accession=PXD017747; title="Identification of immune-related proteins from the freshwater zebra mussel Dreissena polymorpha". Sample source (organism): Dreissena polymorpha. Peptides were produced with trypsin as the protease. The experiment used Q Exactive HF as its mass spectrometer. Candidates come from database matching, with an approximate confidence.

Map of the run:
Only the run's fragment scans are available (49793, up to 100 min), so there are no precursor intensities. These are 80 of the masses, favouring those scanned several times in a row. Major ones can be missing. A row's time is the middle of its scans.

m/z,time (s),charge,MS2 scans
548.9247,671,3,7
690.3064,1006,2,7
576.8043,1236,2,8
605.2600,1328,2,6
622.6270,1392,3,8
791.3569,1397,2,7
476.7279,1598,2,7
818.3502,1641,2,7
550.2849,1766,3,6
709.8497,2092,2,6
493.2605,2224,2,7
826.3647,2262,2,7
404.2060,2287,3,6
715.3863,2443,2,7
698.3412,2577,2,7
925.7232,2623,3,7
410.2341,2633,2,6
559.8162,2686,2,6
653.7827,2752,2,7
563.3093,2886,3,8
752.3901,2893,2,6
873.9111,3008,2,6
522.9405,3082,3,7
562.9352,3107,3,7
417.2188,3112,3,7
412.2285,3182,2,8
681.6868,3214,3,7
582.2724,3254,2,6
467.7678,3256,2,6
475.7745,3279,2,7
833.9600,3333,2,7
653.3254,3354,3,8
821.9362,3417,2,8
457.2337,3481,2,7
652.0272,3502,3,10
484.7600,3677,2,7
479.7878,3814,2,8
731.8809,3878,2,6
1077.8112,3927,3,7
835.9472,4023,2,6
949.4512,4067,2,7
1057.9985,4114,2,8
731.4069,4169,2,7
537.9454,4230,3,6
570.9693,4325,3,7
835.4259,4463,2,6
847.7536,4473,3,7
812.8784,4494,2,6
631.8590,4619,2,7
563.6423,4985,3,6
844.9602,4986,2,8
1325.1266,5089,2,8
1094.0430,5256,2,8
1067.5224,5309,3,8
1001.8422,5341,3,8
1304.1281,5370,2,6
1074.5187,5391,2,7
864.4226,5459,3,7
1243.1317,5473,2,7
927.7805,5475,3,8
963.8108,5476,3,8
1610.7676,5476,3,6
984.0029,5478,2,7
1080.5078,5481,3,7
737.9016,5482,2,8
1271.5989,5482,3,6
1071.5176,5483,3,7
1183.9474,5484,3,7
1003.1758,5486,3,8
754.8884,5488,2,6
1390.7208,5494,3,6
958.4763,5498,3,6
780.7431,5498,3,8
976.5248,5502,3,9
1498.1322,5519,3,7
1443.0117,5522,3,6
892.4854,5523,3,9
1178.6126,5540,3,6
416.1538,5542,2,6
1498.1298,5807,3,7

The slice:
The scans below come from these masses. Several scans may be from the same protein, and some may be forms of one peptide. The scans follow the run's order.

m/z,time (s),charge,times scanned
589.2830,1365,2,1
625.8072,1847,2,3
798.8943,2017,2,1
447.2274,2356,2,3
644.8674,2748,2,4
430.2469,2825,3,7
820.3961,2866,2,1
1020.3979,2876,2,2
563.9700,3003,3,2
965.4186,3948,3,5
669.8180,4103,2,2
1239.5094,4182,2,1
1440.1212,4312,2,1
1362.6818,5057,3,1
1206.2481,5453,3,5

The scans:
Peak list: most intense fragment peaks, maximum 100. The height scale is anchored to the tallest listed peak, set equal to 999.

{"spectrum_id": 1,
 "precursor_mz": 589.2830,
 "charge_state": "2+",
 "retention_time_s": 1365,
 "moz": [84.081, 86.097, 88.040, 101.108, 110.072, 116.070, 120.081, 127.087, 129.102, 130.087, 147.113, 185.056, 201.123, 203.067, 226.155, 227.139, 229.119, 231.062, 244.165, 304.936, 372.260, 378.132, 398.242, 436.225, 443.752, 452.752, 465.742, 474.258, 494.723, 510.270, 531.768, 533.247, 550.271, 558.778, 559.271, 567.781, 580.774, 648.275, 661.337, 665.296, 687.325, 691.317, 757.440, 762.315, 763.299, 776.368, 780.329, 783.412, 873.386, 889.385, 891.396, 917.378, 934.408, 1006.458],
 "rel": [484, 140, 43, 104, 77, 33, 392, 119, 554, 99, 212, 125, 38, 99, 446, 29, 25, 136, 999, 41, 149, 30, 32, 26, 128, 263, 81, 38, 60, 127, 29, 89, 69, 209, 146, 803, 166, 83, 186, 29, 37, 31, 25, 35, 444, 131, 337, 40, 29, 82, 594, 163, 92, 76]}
Match: DDFNRDK(+43.01)PK
Reliability: fairly high
Also possible: -
From: Reelin (DPMN_131701, A0A9D4FR46)
Fragment matches:
147.113 → y1
244.165 → y2
474.258 → y7++
531.768 → y8++
231.062 → b2
378.132 → b3
648.275 → b5
763.299 → b6
934.408 → b7
129.102 → y1-H2O
130.087 → y1-NH3
226.155 → y2-H2O
227.139 → y2-NH3
398.242 → y3-NH3
783.412 → y6-NH3
465.742 → y7-NH3++
917.378 → b7-NH3
88.040 → a1
203.067 → a2
580.774 → prec-NH3++
533.247 → int(DFNR)
84.081 → K-NH3 immonium
101.108 → K immonium
120.081 → F immonium

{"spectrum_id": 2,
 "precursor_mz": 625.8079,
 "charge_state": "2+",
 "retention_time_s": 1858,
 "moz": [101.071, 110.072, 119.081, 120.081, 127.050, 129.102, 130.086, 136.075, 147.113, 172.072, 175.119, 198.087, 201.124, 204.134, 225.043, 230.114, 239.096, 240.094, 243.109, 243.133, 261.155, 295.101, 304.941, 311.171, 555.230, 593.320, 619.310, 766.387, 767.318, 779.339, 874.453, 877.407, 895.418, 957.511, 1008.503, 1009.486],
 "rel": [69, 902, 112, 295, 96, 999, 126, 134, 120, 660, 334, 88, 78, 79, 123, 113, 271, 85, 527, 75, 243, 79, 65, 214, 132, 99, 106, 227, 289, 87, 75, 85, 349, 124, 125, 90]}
Match: GNALEFSRN(+0.98)GGK
Reliability: fairly high
Also possible: -
From: Reelin (DPMN_131701, A0A9D4FR46)
Fragment matches:
147.113 → y1
204.134 → y2
261.155 → y3
619.310 → y6
766.387 → y7
895.418 → y8
1008.503 → y9
172.072 → b2
243.109 → b3
129.102 → y1-H2O
130.086 → y1-NH3
877.407 → y8-H2O
120.081 → F immonium

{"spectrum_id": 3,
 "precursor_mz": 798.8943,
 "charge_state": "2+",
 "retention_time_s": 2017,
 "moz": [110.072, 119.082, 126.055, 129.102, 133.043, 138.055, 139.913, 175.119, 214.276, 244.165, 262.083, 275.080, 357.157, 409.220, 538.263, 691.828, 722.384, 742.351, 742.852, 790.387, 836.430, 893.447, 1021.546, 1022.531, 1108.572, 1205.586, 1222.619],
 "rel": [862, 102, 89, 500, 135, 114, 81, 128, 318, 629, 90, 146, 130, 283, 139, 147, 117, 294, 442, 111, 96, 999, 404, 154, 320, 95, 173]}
Match: ITC(+57.02)NSKGNALEFSR
Reliability: high
Also possible: -
From: Reelin (DPMN_131701, A0A9D4FR46)
Fragment matches:
175.119 → y1
409.220 → y3
538.263 → y4
722.384 → y6
836.430 → y7
893.447 → y8
1021.546 → y9
1108.572 → y10
1222.619 → y11
691.828 → y12++
742.351 → y13++
1205.586 → y11-NH3
357.157 → b3-H2O
790.387 → prec-NH3++
275.080 → int(C(+57.02)N)
133.043 → C(cam) immonium
742.852 → y13++ isotope

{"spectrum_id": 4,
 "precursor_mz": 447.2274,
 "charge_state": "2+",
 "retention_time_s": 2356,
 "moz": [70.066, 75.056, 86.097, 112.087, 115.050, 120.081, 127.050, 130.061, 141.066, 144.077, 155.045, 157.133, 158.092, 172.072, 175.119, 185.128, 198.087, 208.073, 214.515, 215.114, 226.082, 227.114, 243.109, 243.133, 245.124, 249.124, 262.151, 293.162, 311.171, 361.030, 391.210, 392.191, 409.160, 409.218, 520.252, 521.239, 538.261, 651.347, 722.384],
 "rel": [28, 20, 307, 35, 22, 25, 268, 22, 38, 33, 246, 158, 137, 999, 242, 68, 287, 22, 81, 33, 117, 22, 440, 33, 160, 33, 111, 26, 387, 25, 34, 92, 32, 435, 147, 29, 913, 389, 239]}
Compared with scan 3, this peptide measures about 703.33 Da lighter. Recurring here: scan 3's y1, y3, y4 and y6.
Match: GNALEFSR
Reliability: high
Also possible: -
From: Reelin (DPMN_131701, A0A9D4FR46)
Fragment matches:
175.119 → y1
262.151 → y2
409.218 → y3
538.261 → y4
651.347 → y5
722.384 → y6
172.072 → b2
243.109 → b3
158.092 → y1-NH3
245.124 → y2-NH3
391.210 → y3-H2O
392.191 → y3-NH3
520.252 → y4-H2O
521.239 → y4-NH3
155.045 → b2-NH3
226.082 → b3-NH3
144.077 → a2
215.114 → a3
157.133 → int(AL-CO)
185.128 → int(AL)
243.133 → int(LE)
86.097 → L/I immonium
112.087 → R-NH3 immonium
120.081 → F immonium

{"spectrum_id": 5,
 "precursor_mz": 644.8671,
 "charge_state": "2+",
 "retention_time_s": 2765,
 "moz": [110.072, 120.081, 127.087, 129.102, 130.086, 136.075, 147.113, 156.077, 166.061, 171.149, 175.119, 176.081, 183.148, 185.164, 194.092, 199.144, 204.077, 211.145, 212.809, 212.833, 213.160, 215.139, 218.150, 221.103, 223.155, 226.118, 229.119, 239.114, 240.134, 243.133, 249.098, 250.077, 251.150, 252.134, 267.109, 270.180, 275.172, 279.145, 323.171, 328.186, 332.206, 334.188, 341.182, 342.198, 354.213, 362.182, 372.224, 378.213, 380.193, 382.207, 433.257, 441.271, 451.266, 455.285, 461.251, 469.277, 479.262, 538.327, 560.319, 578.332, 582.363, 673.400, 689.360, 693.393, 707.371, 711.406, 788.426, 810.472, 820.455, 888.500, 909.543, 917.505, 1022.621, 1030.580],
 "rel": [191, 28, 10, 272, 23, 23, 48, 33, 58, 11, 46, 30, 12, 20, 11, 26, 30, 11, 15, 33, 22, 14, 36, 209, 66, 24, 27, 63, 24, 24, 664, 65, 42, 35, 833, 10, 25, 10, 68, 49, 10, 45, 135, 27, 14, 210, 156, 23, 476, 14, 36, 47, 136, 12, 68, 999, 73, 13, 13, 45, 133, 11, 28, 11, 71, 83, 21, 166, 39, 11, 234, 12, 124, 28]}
Match: EHIVVELPPGAK
Reliability: high
Also possible: -
From: Reelin (DPMN_131701, A0A9D4FR46)
Fragment matches:
147.113 → y1
218.150 → y2
275.172 → y3
372.224 → y4
469.277 → y5
582.363 → y6
711.406 → y7
810.472 → y8
909.543 → y9
1022.621 → y10
267.109 → b2
380.193 → b3
479.262 → b4
578.332 → b5
707.371 → b6
820.455 → b7
917.505 → b8
129.102 → y1-H2O
130.086 → y1-NH3
354.213 → y4-H2O
693.393 → y7-H2O
249.098 → b2-H2O
362.182 → b3-H2O
461.251 → b4-H2O
560.319 → b5-H2O
689.360 → b6-H2O
239.114 → a2
451.266 → a4
171.149 → int(VV-CO)
183.148 → int(LP-CO)
185.164 → int(IV-CO)
199.144 → int(VV)
211.145 → int(LP)
213.160 → int(IV)
215.139 → int(EL-CO)
223.155 → int(HI-CO)
226.118 → int(PGA)
229.119 → int(VE)
243.133 → int(EL)
251.150 → int(HI)
252.134 → int(PPG)
323.171 → int(PPGA)
328.186 → int(VVE)
441.271 → int(IVVE)
110.072 → H immonium

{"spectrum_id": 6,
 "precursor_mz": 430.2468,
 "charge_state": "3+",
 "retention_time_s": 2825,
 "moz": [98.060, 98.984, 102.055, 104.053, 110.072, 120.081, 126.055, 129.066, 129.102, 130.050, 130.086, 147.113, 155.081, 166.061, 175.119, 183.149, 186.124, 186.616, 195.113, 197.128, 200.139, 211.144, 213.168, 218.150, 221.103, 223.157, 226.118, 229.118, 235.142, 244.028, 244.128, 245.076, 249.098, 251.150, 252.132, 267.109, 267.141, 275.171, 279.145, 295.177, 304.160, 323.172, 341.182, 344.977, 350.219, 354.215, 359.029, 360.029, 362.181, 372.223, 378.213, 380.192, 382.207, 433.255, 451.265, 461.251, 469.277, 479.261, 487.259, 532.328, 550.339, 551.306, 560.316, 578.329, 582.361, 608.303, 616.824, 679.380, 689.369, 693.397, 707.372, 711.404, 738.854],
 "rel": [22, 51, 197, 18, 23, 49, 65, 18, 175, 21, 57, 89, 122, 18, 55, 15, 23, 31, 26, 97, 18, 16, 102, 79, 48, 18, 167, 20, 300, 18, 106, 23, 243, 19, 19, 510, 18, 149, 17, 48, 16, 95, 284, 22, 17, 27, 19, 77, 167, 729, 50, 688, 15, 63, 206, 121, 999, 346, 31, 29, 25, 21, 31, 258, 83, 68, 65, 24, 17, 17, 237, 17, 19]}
The same neutral mass as scan 5, at another charge. Shared peaks include that scan's b6, y1, y2, y3, y4, y5, y6 and y7.
Match: EHIVVELPPGAK
Reliability: high
Also possible: -
From: Reelin (DPMN_131701, A0A9D4FR46)
Fragment matches:
147.113 → y1
218.150 → y2
275.171 → y3
372.223 → y4
186.616 → y4++
469.277 → y5
235.142 → y5++
582.361 → y6
711.404 → y7
267.109 → b2
380.192 → b3
479.261 → b4
578.329 → b5
707.372 → b6
129.102 → y1-H2O
130.086 → y1-NH3
200.139 → y2-H2O
354.215 → y4-H2O
693.397 → y7-H2O
249.098 → b2-H2O
362.181 → b3-H2O
461.251 → b4-H2O
560.316 → b5-H2O
102.055 → a1
451.265 → a4
679.380 → a6
129.066 → int(GA)
155.081 → int(PG)
183.149 → int(LP-CO)
195.113 → int(PP)
211.144 → int(LP)
223.157 → int(HI-CO)
226.118 → int(PGA)
229.118 → int(VE)
251.150 → int(HI)
252.132 → int(PPG)
323.172 → int(PPGA)
350.219 → int(HIV)
110.072 → H immonium

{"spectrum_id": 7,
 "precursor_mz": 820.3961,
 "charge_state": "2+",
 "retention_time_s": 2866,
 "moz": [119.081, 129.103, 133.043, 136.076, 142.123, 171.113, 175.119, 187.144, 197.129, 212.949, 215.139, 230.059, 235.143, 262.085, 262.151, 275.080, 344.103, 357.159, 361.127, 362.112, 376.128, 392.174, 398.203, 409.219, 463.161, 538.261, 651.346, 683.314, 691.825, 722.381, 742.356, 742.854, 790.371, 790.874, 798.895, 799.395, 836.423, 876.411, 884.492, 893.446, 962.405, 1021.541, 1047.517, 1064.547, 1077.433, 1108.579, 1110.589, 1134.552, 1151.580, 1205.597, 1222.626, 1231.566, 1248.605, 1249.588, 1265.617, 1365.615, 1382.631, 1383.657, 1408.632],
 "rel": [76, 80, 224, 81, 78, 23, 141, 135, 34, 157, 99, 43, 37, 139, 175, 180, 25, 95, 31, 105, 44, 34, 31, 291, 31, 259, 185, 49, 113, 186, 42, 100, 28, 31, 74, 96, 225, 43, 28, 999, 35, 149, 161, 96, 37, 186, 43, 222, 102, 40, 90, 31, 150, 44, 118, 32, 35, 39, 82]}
Match: no confident match

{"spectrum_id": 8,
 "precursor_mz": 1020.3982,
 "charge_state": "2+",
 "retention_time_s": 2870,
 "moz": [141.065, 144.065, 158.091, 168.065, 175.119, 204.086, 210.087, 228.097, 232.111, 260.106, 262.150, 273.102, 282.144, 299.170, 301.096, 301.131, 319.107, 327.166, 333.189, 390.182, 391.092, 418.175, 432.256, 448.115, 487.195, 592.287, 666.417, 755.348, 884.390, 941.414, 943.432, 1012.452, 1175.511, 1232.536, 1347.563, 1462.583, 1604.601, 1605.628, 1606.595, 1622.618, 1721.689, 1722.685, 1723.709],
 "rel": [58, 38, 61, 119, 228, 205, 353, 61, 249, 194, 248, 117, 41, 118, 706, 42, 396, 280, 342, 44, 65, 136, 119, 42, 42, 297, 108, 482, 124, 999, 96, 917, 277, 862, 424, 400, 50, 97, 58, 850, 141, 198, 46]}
Match: GTC(+57.02)VC(+57.02)DDGYAGEYC(+57.02)VASR
Reliability: high
Also possible: -
From: Reelin (DPMN_131701, A0A9D4FR46)
Fragment matches:
175.119 → y1
262.150 → y2
333.189 → y3
432.256 → y4
592.287 → y5
755.348 → y6
884.390 → y7
941.414 → y8
1012.452 → y9
1175.511 → y10
1232.536 → y11
1347.563 → y12
1462.583 → y13
1622.618 → y14
1721.689 → y15
319.107 → b3
418.175 → b4
158.091 → y1-NH3
1604.601 → y14-H2O
141.065 → b2-H2O
301.096 → b3-H2O
390.182 → a4
232.111 → int(C(+57.02)V-CO)
260.106 → int(C(+57.02)V)
391.092 → int(C(+57.02)DD)
448.115 → int(C(+57.02)DDG)
1722.685 → y15 isotope

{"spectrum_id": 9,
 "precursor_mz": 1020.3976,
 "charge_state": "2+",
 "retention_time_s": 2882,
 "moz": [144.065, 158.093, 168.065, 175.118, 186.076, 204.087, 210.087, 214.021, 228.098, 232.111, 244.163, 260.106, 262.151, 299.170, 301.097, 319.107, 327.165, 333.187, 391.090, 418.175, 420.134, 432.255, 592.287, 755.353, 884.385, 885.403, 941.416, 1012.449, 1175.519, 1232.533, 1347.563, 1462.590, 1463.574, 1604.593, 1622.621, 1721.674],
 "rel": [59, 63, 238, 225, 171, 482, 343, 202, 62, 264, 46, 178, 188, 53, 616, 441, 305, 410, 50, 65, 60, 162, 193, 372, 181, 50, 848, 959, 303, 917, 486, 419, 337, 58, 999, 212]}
The same precursor as scan 8 and at about the same time. Recurring here: scan 8's y8, y9, y10, y11, y12, y13, y14 and y15.
Match: GTC(+57.02)VC(+57.02)DDGYAGEYC(+57.02)VASR
Reliability: high
Also possible: -
From: Reelin (DPMN_131701, A0A9D4FR46)
Fragment matches:
175.118 → y1
262.151 → y2
333.187 → y3
432.255 → y4
592.287 → y5
755.353 → y6
884.385 → y7
941.416 → y8
1012.449 → y9
1175.519 → y10
1232.533 → y11
1347.563 → y12
1462.590 → y13
1622.621 → y14
1721.674 → y15
319.107 → b3
418.175 → b4
158.093 → y1-NH3
301.097 → b3-H2O
232.111 → int(C(+57.02)V-CO)
260.106 → int(C(+57.02)V)
391.090 → int(C(+57.02)DD)
420.134 → int(C(+57.02)VC(+57.02))

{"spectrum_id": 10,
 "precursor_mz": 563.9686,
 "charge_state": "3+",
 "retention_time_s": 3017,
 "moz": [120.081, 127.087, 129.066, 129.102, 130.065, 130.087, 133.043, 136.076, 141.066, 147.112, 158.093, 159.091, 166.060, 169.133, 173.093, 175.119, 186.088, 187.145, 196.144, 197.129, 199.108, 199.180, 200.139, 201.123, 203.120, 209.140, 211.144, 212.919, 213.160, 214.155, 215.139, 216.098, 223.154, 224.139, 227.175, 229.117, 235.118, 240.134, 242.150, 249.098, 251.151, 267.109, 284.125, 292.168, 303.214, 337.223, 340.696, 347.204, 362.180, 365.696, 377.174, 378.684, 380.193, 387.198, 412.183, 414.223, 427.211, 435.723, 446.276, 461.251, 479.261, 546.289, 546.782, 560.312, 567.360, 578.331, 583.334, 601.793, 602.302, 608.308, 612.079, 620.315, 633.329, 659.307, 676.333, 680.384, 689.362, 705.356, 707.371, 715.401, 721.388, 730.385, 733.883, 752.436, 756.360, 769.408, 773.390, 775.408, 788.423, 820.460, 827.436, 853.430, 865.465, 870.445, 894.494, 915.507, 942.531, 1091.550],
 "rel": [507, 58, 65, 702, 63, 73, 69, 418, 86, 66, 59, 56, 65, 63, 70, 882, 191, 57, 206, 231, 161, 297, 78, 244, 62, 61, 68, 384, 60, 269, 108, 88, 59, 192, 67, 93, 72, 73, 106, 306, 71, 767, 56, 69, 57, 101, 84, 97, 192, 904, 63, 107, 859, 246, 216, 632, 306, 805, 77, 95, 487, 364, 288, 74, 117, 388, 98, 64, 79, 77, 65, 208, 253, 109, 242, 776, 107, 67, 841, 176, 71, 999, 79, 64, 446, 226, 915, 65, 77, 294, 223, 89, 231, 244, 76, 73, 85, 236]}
Against scan 5, the neutral mass is about 401.16 Da heavier. The peaks in common include that scan's b2, b3, b4, b5, b6 and b7. Shifted by that mass: scan 5's y3 to 676.333 (y6 here), y4 to 773.390 (y7 here), y5 to 870.445 (y8 here).
Match: EHIVVELPPGAK(+43.01)SDR
Reliability: fairly high
Also possible: -
From: Reelin (DPMN_131701, A0A9D4FR46)
Fragment matches:
175.119 → y1
377.174 → y3
676.333 → y6
773.390 → y7
387.198 → y7++
870.445 → y8
435.723 → y8++
267.109 → b2
380.193 → b3
479.261 → b4
240.134 → b4++
578.331 → b5
707.371 → b6
820.460 → b7
158.093 → y1-NH3
659.307 → y6-NH3
756.360 → y7-NH3
378.684 → y7-NH3++
427.211 → y8-NH3++
249.098 → b2-H2O
362.180 → b3-H2O
461.251 → b4-H2O
689.362 → b6-H2O
129.066 → int(GA)
201.123 → int(VE-CO)
211.144 → int(LP)
213.160 → int(IV)
223.154 → int(HI-CO)
229.117 → int(VE)
251.151 → int(HI)

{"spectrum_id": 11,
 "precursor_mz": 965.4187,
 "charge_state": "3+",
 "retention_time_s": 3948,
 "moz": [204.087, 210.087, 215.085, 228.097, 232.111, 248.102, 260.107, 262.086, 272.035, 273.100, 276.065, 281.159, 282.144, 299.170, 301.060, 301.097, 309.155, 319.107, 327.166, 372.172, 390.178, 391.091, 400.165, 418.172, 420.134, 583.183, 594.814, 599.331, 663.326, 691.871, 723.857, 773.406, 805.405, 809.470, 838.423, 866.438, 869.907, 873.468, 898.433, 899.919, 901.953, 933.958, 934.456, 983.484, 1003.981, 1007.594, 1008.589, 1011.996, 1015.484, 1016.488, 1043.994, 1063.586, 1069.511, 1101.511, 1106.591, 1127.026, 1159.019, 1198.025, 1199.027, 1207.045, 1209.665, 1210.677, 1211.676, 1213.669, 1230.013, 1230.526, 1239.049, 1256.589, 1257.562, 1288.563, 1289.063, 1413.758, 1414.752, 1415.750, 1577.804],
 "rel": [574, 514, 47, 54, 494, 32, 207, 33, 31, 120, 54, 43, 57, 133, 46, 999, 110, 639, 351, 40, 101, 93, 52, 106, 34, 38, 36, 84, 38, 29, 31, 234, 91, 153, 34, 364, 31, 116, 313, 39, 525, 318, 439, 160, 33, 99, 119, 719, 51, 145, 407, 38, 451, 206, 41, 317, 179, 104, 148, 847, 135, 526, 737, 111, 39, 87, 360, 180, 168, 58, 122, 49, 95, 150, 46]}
Match: GTC(+57.02)VC(+57.02)DDGYAGEYC(+57.02)VASRPLPMM(+15.99)LR
Reliability: low
Also possible: GTC(+57.02)VC(+57.02)DDGYAGEYC(+57.02)VASRPLPM(+15.99)MLR [low]
From: Reelin (DPMN_131701, A0A9D4FR46)
Fragment matches, assuming the first:
663.326 → y5
873.468 → y7
805.405 → y13++
898.433 → y15++
933.958 → y16++
1015.484 → y17++
1043.994 → y18++
1101.511 → y19++
1159.019 → y20++
1239.049 → y21++
1288.563 → y22++
319.107 → b3
418.172 → b4
599.331 → y5-CH4SO
809.470 → y7-CH4SO
773.406 → y13-CH4SO++
866.438 → y15-CH4SO++
901.953 → y16-CH4SO++
983.484 → y17-CH4SO++
1011.996 → y18-CH4SO++
1069.511 → y19-CH4SO++
1127.026 → y20-CH4SO++
1207.045 → y21-CH4SO++
1230.013 → y21-H2O++
301.097 → b3-H2O
400.165 → b4-H2O
390.178 → a4
391.091 → int(C(+57.02)DD)
420.134 → int(C(+57.02)VC(+57.02))
934.456 → y16++ isotope
1289.063 → y22++ isotope

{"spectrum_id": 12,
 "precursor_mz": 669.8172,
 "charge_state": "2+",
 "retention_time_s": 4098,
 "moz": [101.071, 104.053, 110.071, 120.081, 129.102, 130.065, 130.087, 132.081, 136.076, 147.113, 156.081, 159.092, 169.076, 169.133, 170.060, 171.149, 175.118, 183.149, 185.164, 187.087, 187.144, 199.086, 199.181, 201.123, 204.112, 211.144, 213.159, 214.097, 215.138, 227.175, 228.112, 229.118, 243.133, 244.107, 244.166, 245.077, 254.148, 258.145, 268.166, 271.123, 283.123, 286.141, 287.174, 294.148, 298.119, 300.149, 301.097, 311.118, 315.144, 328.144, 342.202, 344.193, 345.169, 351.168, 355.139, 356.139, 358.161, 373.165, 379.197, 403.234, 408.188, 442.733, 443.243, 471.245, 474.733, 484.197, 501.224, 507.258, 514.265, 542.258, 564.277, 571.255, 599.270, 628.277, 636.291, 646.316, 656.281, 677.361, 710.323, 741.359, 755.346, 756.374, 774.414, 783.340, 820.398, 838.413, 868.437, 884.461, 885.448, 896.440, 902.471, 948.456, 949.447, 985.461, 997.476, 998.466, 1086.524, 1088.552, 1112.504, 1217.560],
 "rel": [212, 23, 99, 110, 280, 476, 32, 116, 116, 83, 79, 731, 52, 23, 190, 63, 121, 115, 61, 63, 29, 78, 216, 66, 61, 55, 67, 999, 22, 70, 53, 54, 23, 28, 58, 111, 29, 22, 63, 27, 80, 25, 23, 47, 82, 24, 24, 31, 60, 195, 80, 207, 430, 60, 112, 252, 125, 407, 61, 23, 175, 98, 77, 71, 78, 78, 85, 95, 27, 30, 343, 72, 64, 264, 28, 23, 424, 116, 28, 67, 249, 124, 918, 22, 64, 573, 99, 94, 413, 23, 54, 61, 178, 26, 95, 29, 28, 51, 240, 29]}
Match: WWQPLGYGGM(+15.99)K
Reliability: high
Also possible: -
From: Reelin (DPMN_131701, A0A9D4FR46)
Fragment matches:
147.113 → y1
294.148 → y2
351.168 → y3
408.188 → y4
571.255 → y5
628.277 → y6
741.359 → y7
838.413 → y8
373.165 → b2
501.224 → b3
129.102 → y1-H2O
130.087 → y1-NH3
287.174 → y3-CH4SO
344.193 → y4-CH4SO
507.258 → y5-CH4SO
564.277 → y6-CH4SO
677.361 → y7-CH4SO
774.414 → y8-CH4SO
902.471 → y9-CH4SO
949.447 → y9-NH3
1088.552 → y10-CH4SO
484.197 → b3-NH3
345.169 → a2
268.166 → int(PLG)
101.071 → Q immonium
104.053 → M immonium
136.076 → Y immonium
159.092 → W immonium

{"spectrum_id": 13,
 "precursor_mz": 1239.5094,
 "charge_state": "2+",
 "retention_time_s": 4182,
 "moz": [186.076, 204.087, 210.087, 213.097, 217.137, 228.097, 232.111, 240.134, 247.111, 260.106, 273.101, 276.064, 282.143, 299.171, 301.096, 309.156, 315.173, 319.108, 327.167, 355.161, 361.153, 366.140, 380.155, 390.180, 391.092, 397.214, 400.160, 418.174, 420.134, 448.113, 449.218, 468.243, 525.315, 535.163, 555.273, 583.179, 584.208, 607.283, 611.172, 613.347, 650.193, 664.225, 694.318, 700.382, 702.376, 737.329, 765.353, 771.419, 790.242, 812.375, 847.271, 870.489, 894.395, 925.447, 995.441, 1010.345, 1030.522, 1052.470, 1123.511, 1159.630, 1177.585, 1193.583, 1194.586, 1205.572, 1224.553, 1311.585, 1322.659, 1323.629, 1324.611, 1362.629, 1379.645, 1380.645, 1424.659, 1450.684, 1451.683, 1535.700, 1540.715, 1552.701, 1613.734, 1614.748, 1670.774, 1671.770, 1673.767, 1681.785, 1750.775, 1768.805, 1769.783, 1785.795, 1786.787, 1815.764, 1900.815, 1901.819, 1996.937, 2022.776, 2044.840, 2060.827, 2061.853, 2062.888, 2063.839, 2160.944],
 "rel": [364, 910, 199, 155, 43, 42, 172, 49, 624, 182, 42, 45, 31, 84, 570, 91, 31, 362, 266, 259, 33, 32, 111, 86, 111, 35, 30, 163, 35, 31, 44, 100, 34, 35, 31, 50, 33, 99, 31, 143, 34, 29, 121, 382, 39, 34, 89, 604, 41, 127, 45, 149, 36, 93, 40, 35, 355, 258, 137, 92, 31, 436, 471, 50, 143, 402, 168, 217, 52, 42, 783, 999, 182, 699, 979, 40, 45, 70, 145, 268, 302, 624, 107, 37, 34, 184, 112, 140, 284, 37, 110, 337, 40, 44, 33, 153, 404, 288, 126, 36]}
Against scan 8, this peptide measures about 438.22 Da heavier. The peaks in common include scan 8's b3 and b4. Shifted by that mass: that scan's y1 to 613.347 (y5 here), y2 to 700.382 (y6 here), y3 to 771.419 (y7 here), y4 to 870.489 (y8 here), y5 to 1030.522 (y9 here).
Match: GTC(+57.02)VC(+57.02)DDGYAGEYC(+57.02)VASRPLPM
Reliability: high
Also possible: -
From: Reelin (DPMN_131701, A0A9D4FR46)
Fragment matches:
247.111 → y2
613.347 → y5
700.382 → y6
771.419 → y7
870.489 → y8
1030.522 → y9
1193.583 → y10
1379.645 → y12
1450.684 → y13
1613.734 → y14
1670.774 → y15
1785.795 → y16
1900.815 → y17
319.108 → b3
418.174 → b4
1362.629 → y12-NH3
301.096 → b3-H2O
400.160 → b4-H2O
790.242 → b7-H2O
847.271 → b8-H2O
1010.345 → b9-H2O
390.180 → a4
361.153 → int(TC(+57.02)V)
391.092 → int(C(+57.02)DD)
448.113 → int(C(+57.02)DDG)
535.163 → int(C(+57.02)VC(+57.02)D)
1194.586 → y10 isotope
1380.645 → y12 isotope
1451.683 → y13 isotope
1614.748 → y14 isotope
1786.787 → y16 isotope

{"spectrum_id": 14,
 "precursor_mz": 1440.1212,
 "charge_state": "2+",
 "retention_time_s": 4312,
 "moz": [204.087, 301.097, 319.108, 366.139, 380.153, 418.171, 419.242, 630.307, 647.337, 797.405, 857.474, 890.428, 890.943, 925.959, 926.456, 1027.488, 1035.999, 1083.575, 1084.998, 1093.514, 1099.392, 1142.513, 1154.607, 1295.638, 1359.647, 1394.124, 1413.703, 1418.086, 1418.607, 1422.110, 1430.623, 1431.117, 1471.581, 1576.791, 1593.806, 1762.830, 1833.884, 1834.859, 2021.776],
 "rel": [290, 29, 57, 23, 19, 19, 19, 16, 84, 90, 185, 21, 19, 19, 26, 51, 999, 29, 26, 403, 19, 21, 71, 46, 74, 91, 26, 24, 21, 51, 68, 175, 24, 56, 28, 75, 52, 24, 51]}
Match: GTC(+57.02)VC(+57.02)DDGYAGEYC(+57.02)VASRPLPMMLR as its M+1 isotope
Reliability: fairly high
Also possible: -
From: Reelin (DPMN_131701, A0A9D4FR46)
Fragment matches:
419.242 → y3
647.337 → y5
857.474 → y7
1593.806 → y13
797.405 → y13++
890.428 → y15++
925.959 → y16++
1035.999 → y18++
1093.514 → y19++
319.108 → b3
418.171 → b4
1099.392 → b10
2021.776 → b18
630.307 → y5-NH3
1083.575 → y9-NH3
1154.607 → y10-NH3
1413.703 → y12-NH3
1576.791 → y13-NH3
1762.830 → y15-NH3
1833.884 → y16-NH3
1027.488 → y18-NH3++
1084.998 → y19-NH3++
1142.513 → y20-NH3++
301.097 → b3-H2O
1430.623 → prec-H2O++
1431.117 → prec-NH3++
926.456 → y16++ isotope

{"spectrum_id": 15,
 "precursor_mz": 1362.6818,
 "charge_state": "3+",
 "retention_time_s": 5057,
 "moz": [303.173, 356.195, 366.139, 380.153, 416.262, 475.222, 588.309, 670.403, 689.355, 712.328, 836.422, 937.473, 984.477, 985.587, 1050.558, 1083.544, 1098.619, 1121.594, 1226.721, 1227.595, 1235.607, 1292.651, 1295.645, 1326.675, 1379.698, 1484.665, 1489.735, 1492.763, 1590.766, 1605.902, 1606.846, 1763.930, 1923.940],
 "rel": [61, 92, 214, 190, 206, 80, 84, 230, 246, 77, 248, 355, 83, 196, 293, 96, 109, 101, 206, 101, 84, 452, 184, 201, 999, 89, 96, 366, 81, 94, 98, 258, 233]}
Match: DKPKTDNWLEVYGAETSNIC(+57.02)GTLISGNALTFTGDQLR as its M+1 isotope
Reliability: fairly high
Also possible: -
From: Reelin (DPMN_131701, A0A9D4FR46)
Fragment matches:
416.262 → y3
588.309 → y5
689.355 → y6
836.422 → y7
937.473 → y8
1050.558 → y9
1121.594 → y10
1292.651 → y12
1379.698 → y13
1492.763 → y14
1763.930 → y17
1923.940 → y18
1227.595 → b10
1326.675 → b11
1489.735 → b12
356.195 → int(GNAL)

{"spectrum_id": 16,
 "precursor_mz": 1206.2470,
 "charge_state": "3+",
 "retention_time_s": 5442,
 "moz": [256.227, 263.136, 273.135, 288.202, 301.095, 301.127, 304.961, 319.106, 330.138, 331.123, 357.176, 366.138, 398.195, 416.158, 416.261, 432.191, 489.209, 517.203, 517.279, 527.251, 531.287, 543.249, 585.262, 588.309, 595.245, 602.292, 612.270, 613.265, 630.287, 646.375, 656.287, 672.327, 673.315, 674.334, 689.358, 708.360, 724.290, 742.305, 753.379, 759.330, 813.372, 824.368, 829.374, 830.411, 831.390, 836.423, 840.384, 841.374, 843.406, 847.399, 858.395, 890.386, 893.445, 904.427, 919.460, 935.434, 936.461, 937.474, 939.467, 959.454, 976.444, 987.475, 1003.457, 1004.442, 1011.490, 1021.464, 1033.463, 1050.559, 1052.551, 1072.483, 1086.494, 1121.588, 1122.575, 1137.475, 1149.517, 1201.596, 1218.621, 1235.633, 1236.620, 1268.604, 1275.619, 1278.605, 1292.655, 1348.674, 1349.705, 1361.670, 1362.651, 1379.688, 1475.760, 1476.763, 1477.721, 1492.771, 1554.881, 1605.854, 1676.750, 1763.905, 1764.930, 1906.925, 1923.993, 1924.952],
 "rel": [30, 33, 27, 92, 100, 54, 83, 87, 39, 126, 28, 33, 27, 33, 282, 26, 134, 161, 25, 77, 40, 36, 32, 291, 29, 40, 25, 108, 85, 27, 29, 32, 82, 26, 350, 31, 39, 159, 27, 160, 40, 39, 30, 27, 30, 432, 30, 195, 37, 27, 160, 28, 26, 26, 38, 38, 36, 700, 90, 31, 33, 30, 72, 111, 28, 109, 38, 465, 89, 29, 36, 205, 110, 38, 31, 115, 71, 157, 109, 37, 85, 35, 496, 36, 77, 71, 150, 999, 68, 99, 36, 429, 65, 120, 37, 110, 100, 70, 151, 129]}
Match: TDNWLEVYGAETSNIC(+57.02)GTLISGNALTFTGDQLR
Reliability: high
Also possible: -
From: Reelin (DPMN_131701, A0A9D4FR46)
Fragment matches:
288.202 → y2
416.261 → y3
531.287 → y4
588.309 → y5
689.358 → y6
836.423 → y7
937.474 → y8
1050.559 → y9
1121.588 → y10
1235.633 → y11
1292.655 → y12
1379.688 → y13
1492.771 → y14
1605.854 → y15
331.123 → b3
517.203 → b4
630.287 → b5
759.330 → b6
858.395 → b7
1021.464 → b8
1149.517 → b10
672.327 → y6-NH3
919.460 → y8-H2O
1275.619 → y12-NH3
1361.670 → y13-H2O
1362.651 → y13-NH3
1906.925 → y18-NH3
612.270 → b5-H2O
613.265 → b5-NH3
742.305 → b6-NH3
840.384 → b7-H2O
841.374 → b7-NH3
1003.457 → b8-H2O
1004.442 → b8-NH3
1676.750 → b15-NH3
489.209 → a4
602.292 → a5
273.135 → int(NW-CO)
301.095 → int(C(+57.02)GT-H2O)
301.127 → int(NW)
319.106 → int(C(+57.02)GT)
330.138 → int(SGNA)
357.176 → int(DQL)
416.158 → int(DNW)
432.191 → int(IC(+57.02)GT)

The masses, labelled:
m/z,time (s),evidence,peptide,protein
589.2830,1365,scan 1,DDFNRDK(+43.01)PK,Reelin (A0A9D4FR46)
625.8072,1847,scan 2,GNALEFSRN(+0.98)GGK,Reelin (A0A9D4FR46)
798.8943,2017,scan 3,ITC(+57.02)NSKGNALEFSR,Reelin (A0A9D4FR46)
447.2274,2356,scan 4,GNALEFSR,Reelin (A0A9D4FR46)
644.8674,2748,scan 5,EHIVVELPPGAK,Reelin (A0A9D4FR46)
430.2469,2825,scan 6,EHIVVELPPGAK,Reelin (A0A9D4FR46)
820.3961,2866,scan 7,unlabelled,-
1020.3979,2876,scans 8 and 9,GTC(+57.02)VC(+57.02)DDGYAGEYC(+57.02)VASR,Reelin (A0A9D4FR46)
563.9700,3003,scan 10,EHIVVELPPGAK(+43.01)SDR,Reelin (A0A9D4FR46)
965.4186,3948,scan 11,GTC(+57.02)VC(+57.02)DDGYAGEYC(+57.02)VASRPLPMM(+15.99)LR (site uncertain),Reelin (A0A9D4FR46)
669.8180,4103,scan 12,WWQPLGYGGM(+15.99)K,Reelin (A0A9D4FR46)
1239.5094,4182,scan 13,GTC(+57.02)VC(+57.02)DDGYAGEYC(+57.02)VASRPLPM,Reelin (A0A9D4FR46)
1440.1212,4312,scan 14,GTC(+57.02)VC(+57.02)DDGYAGEYC(+57.02)VASRPLPMMLR as its M+1 isotope,Reelin (A0A9D4FR46)
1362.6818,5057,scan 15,DKPKTDNWLEVYGAETSNIC(+57.02)GTLISGNALTFTGDQLR as its M+1 isotope,Reelin (A0A9D4FR46)
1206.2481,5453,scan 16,TDNWLEVYGAETSNIC(+57.02)GTLISGNALTFTGDQLR,Reelin (A0A9D4FR46)

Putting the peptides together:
- Scans 1, 2, 3, 4, 5, 6, 8, 9, 10, 11, 12, 13, 14, 15 and 16: 12 peptides of Reelin (DPMN_131701, A0A9D4FR46). These scans cover residues 356-370, 375-385, 430-447 and 580-646 of its 2271 residues.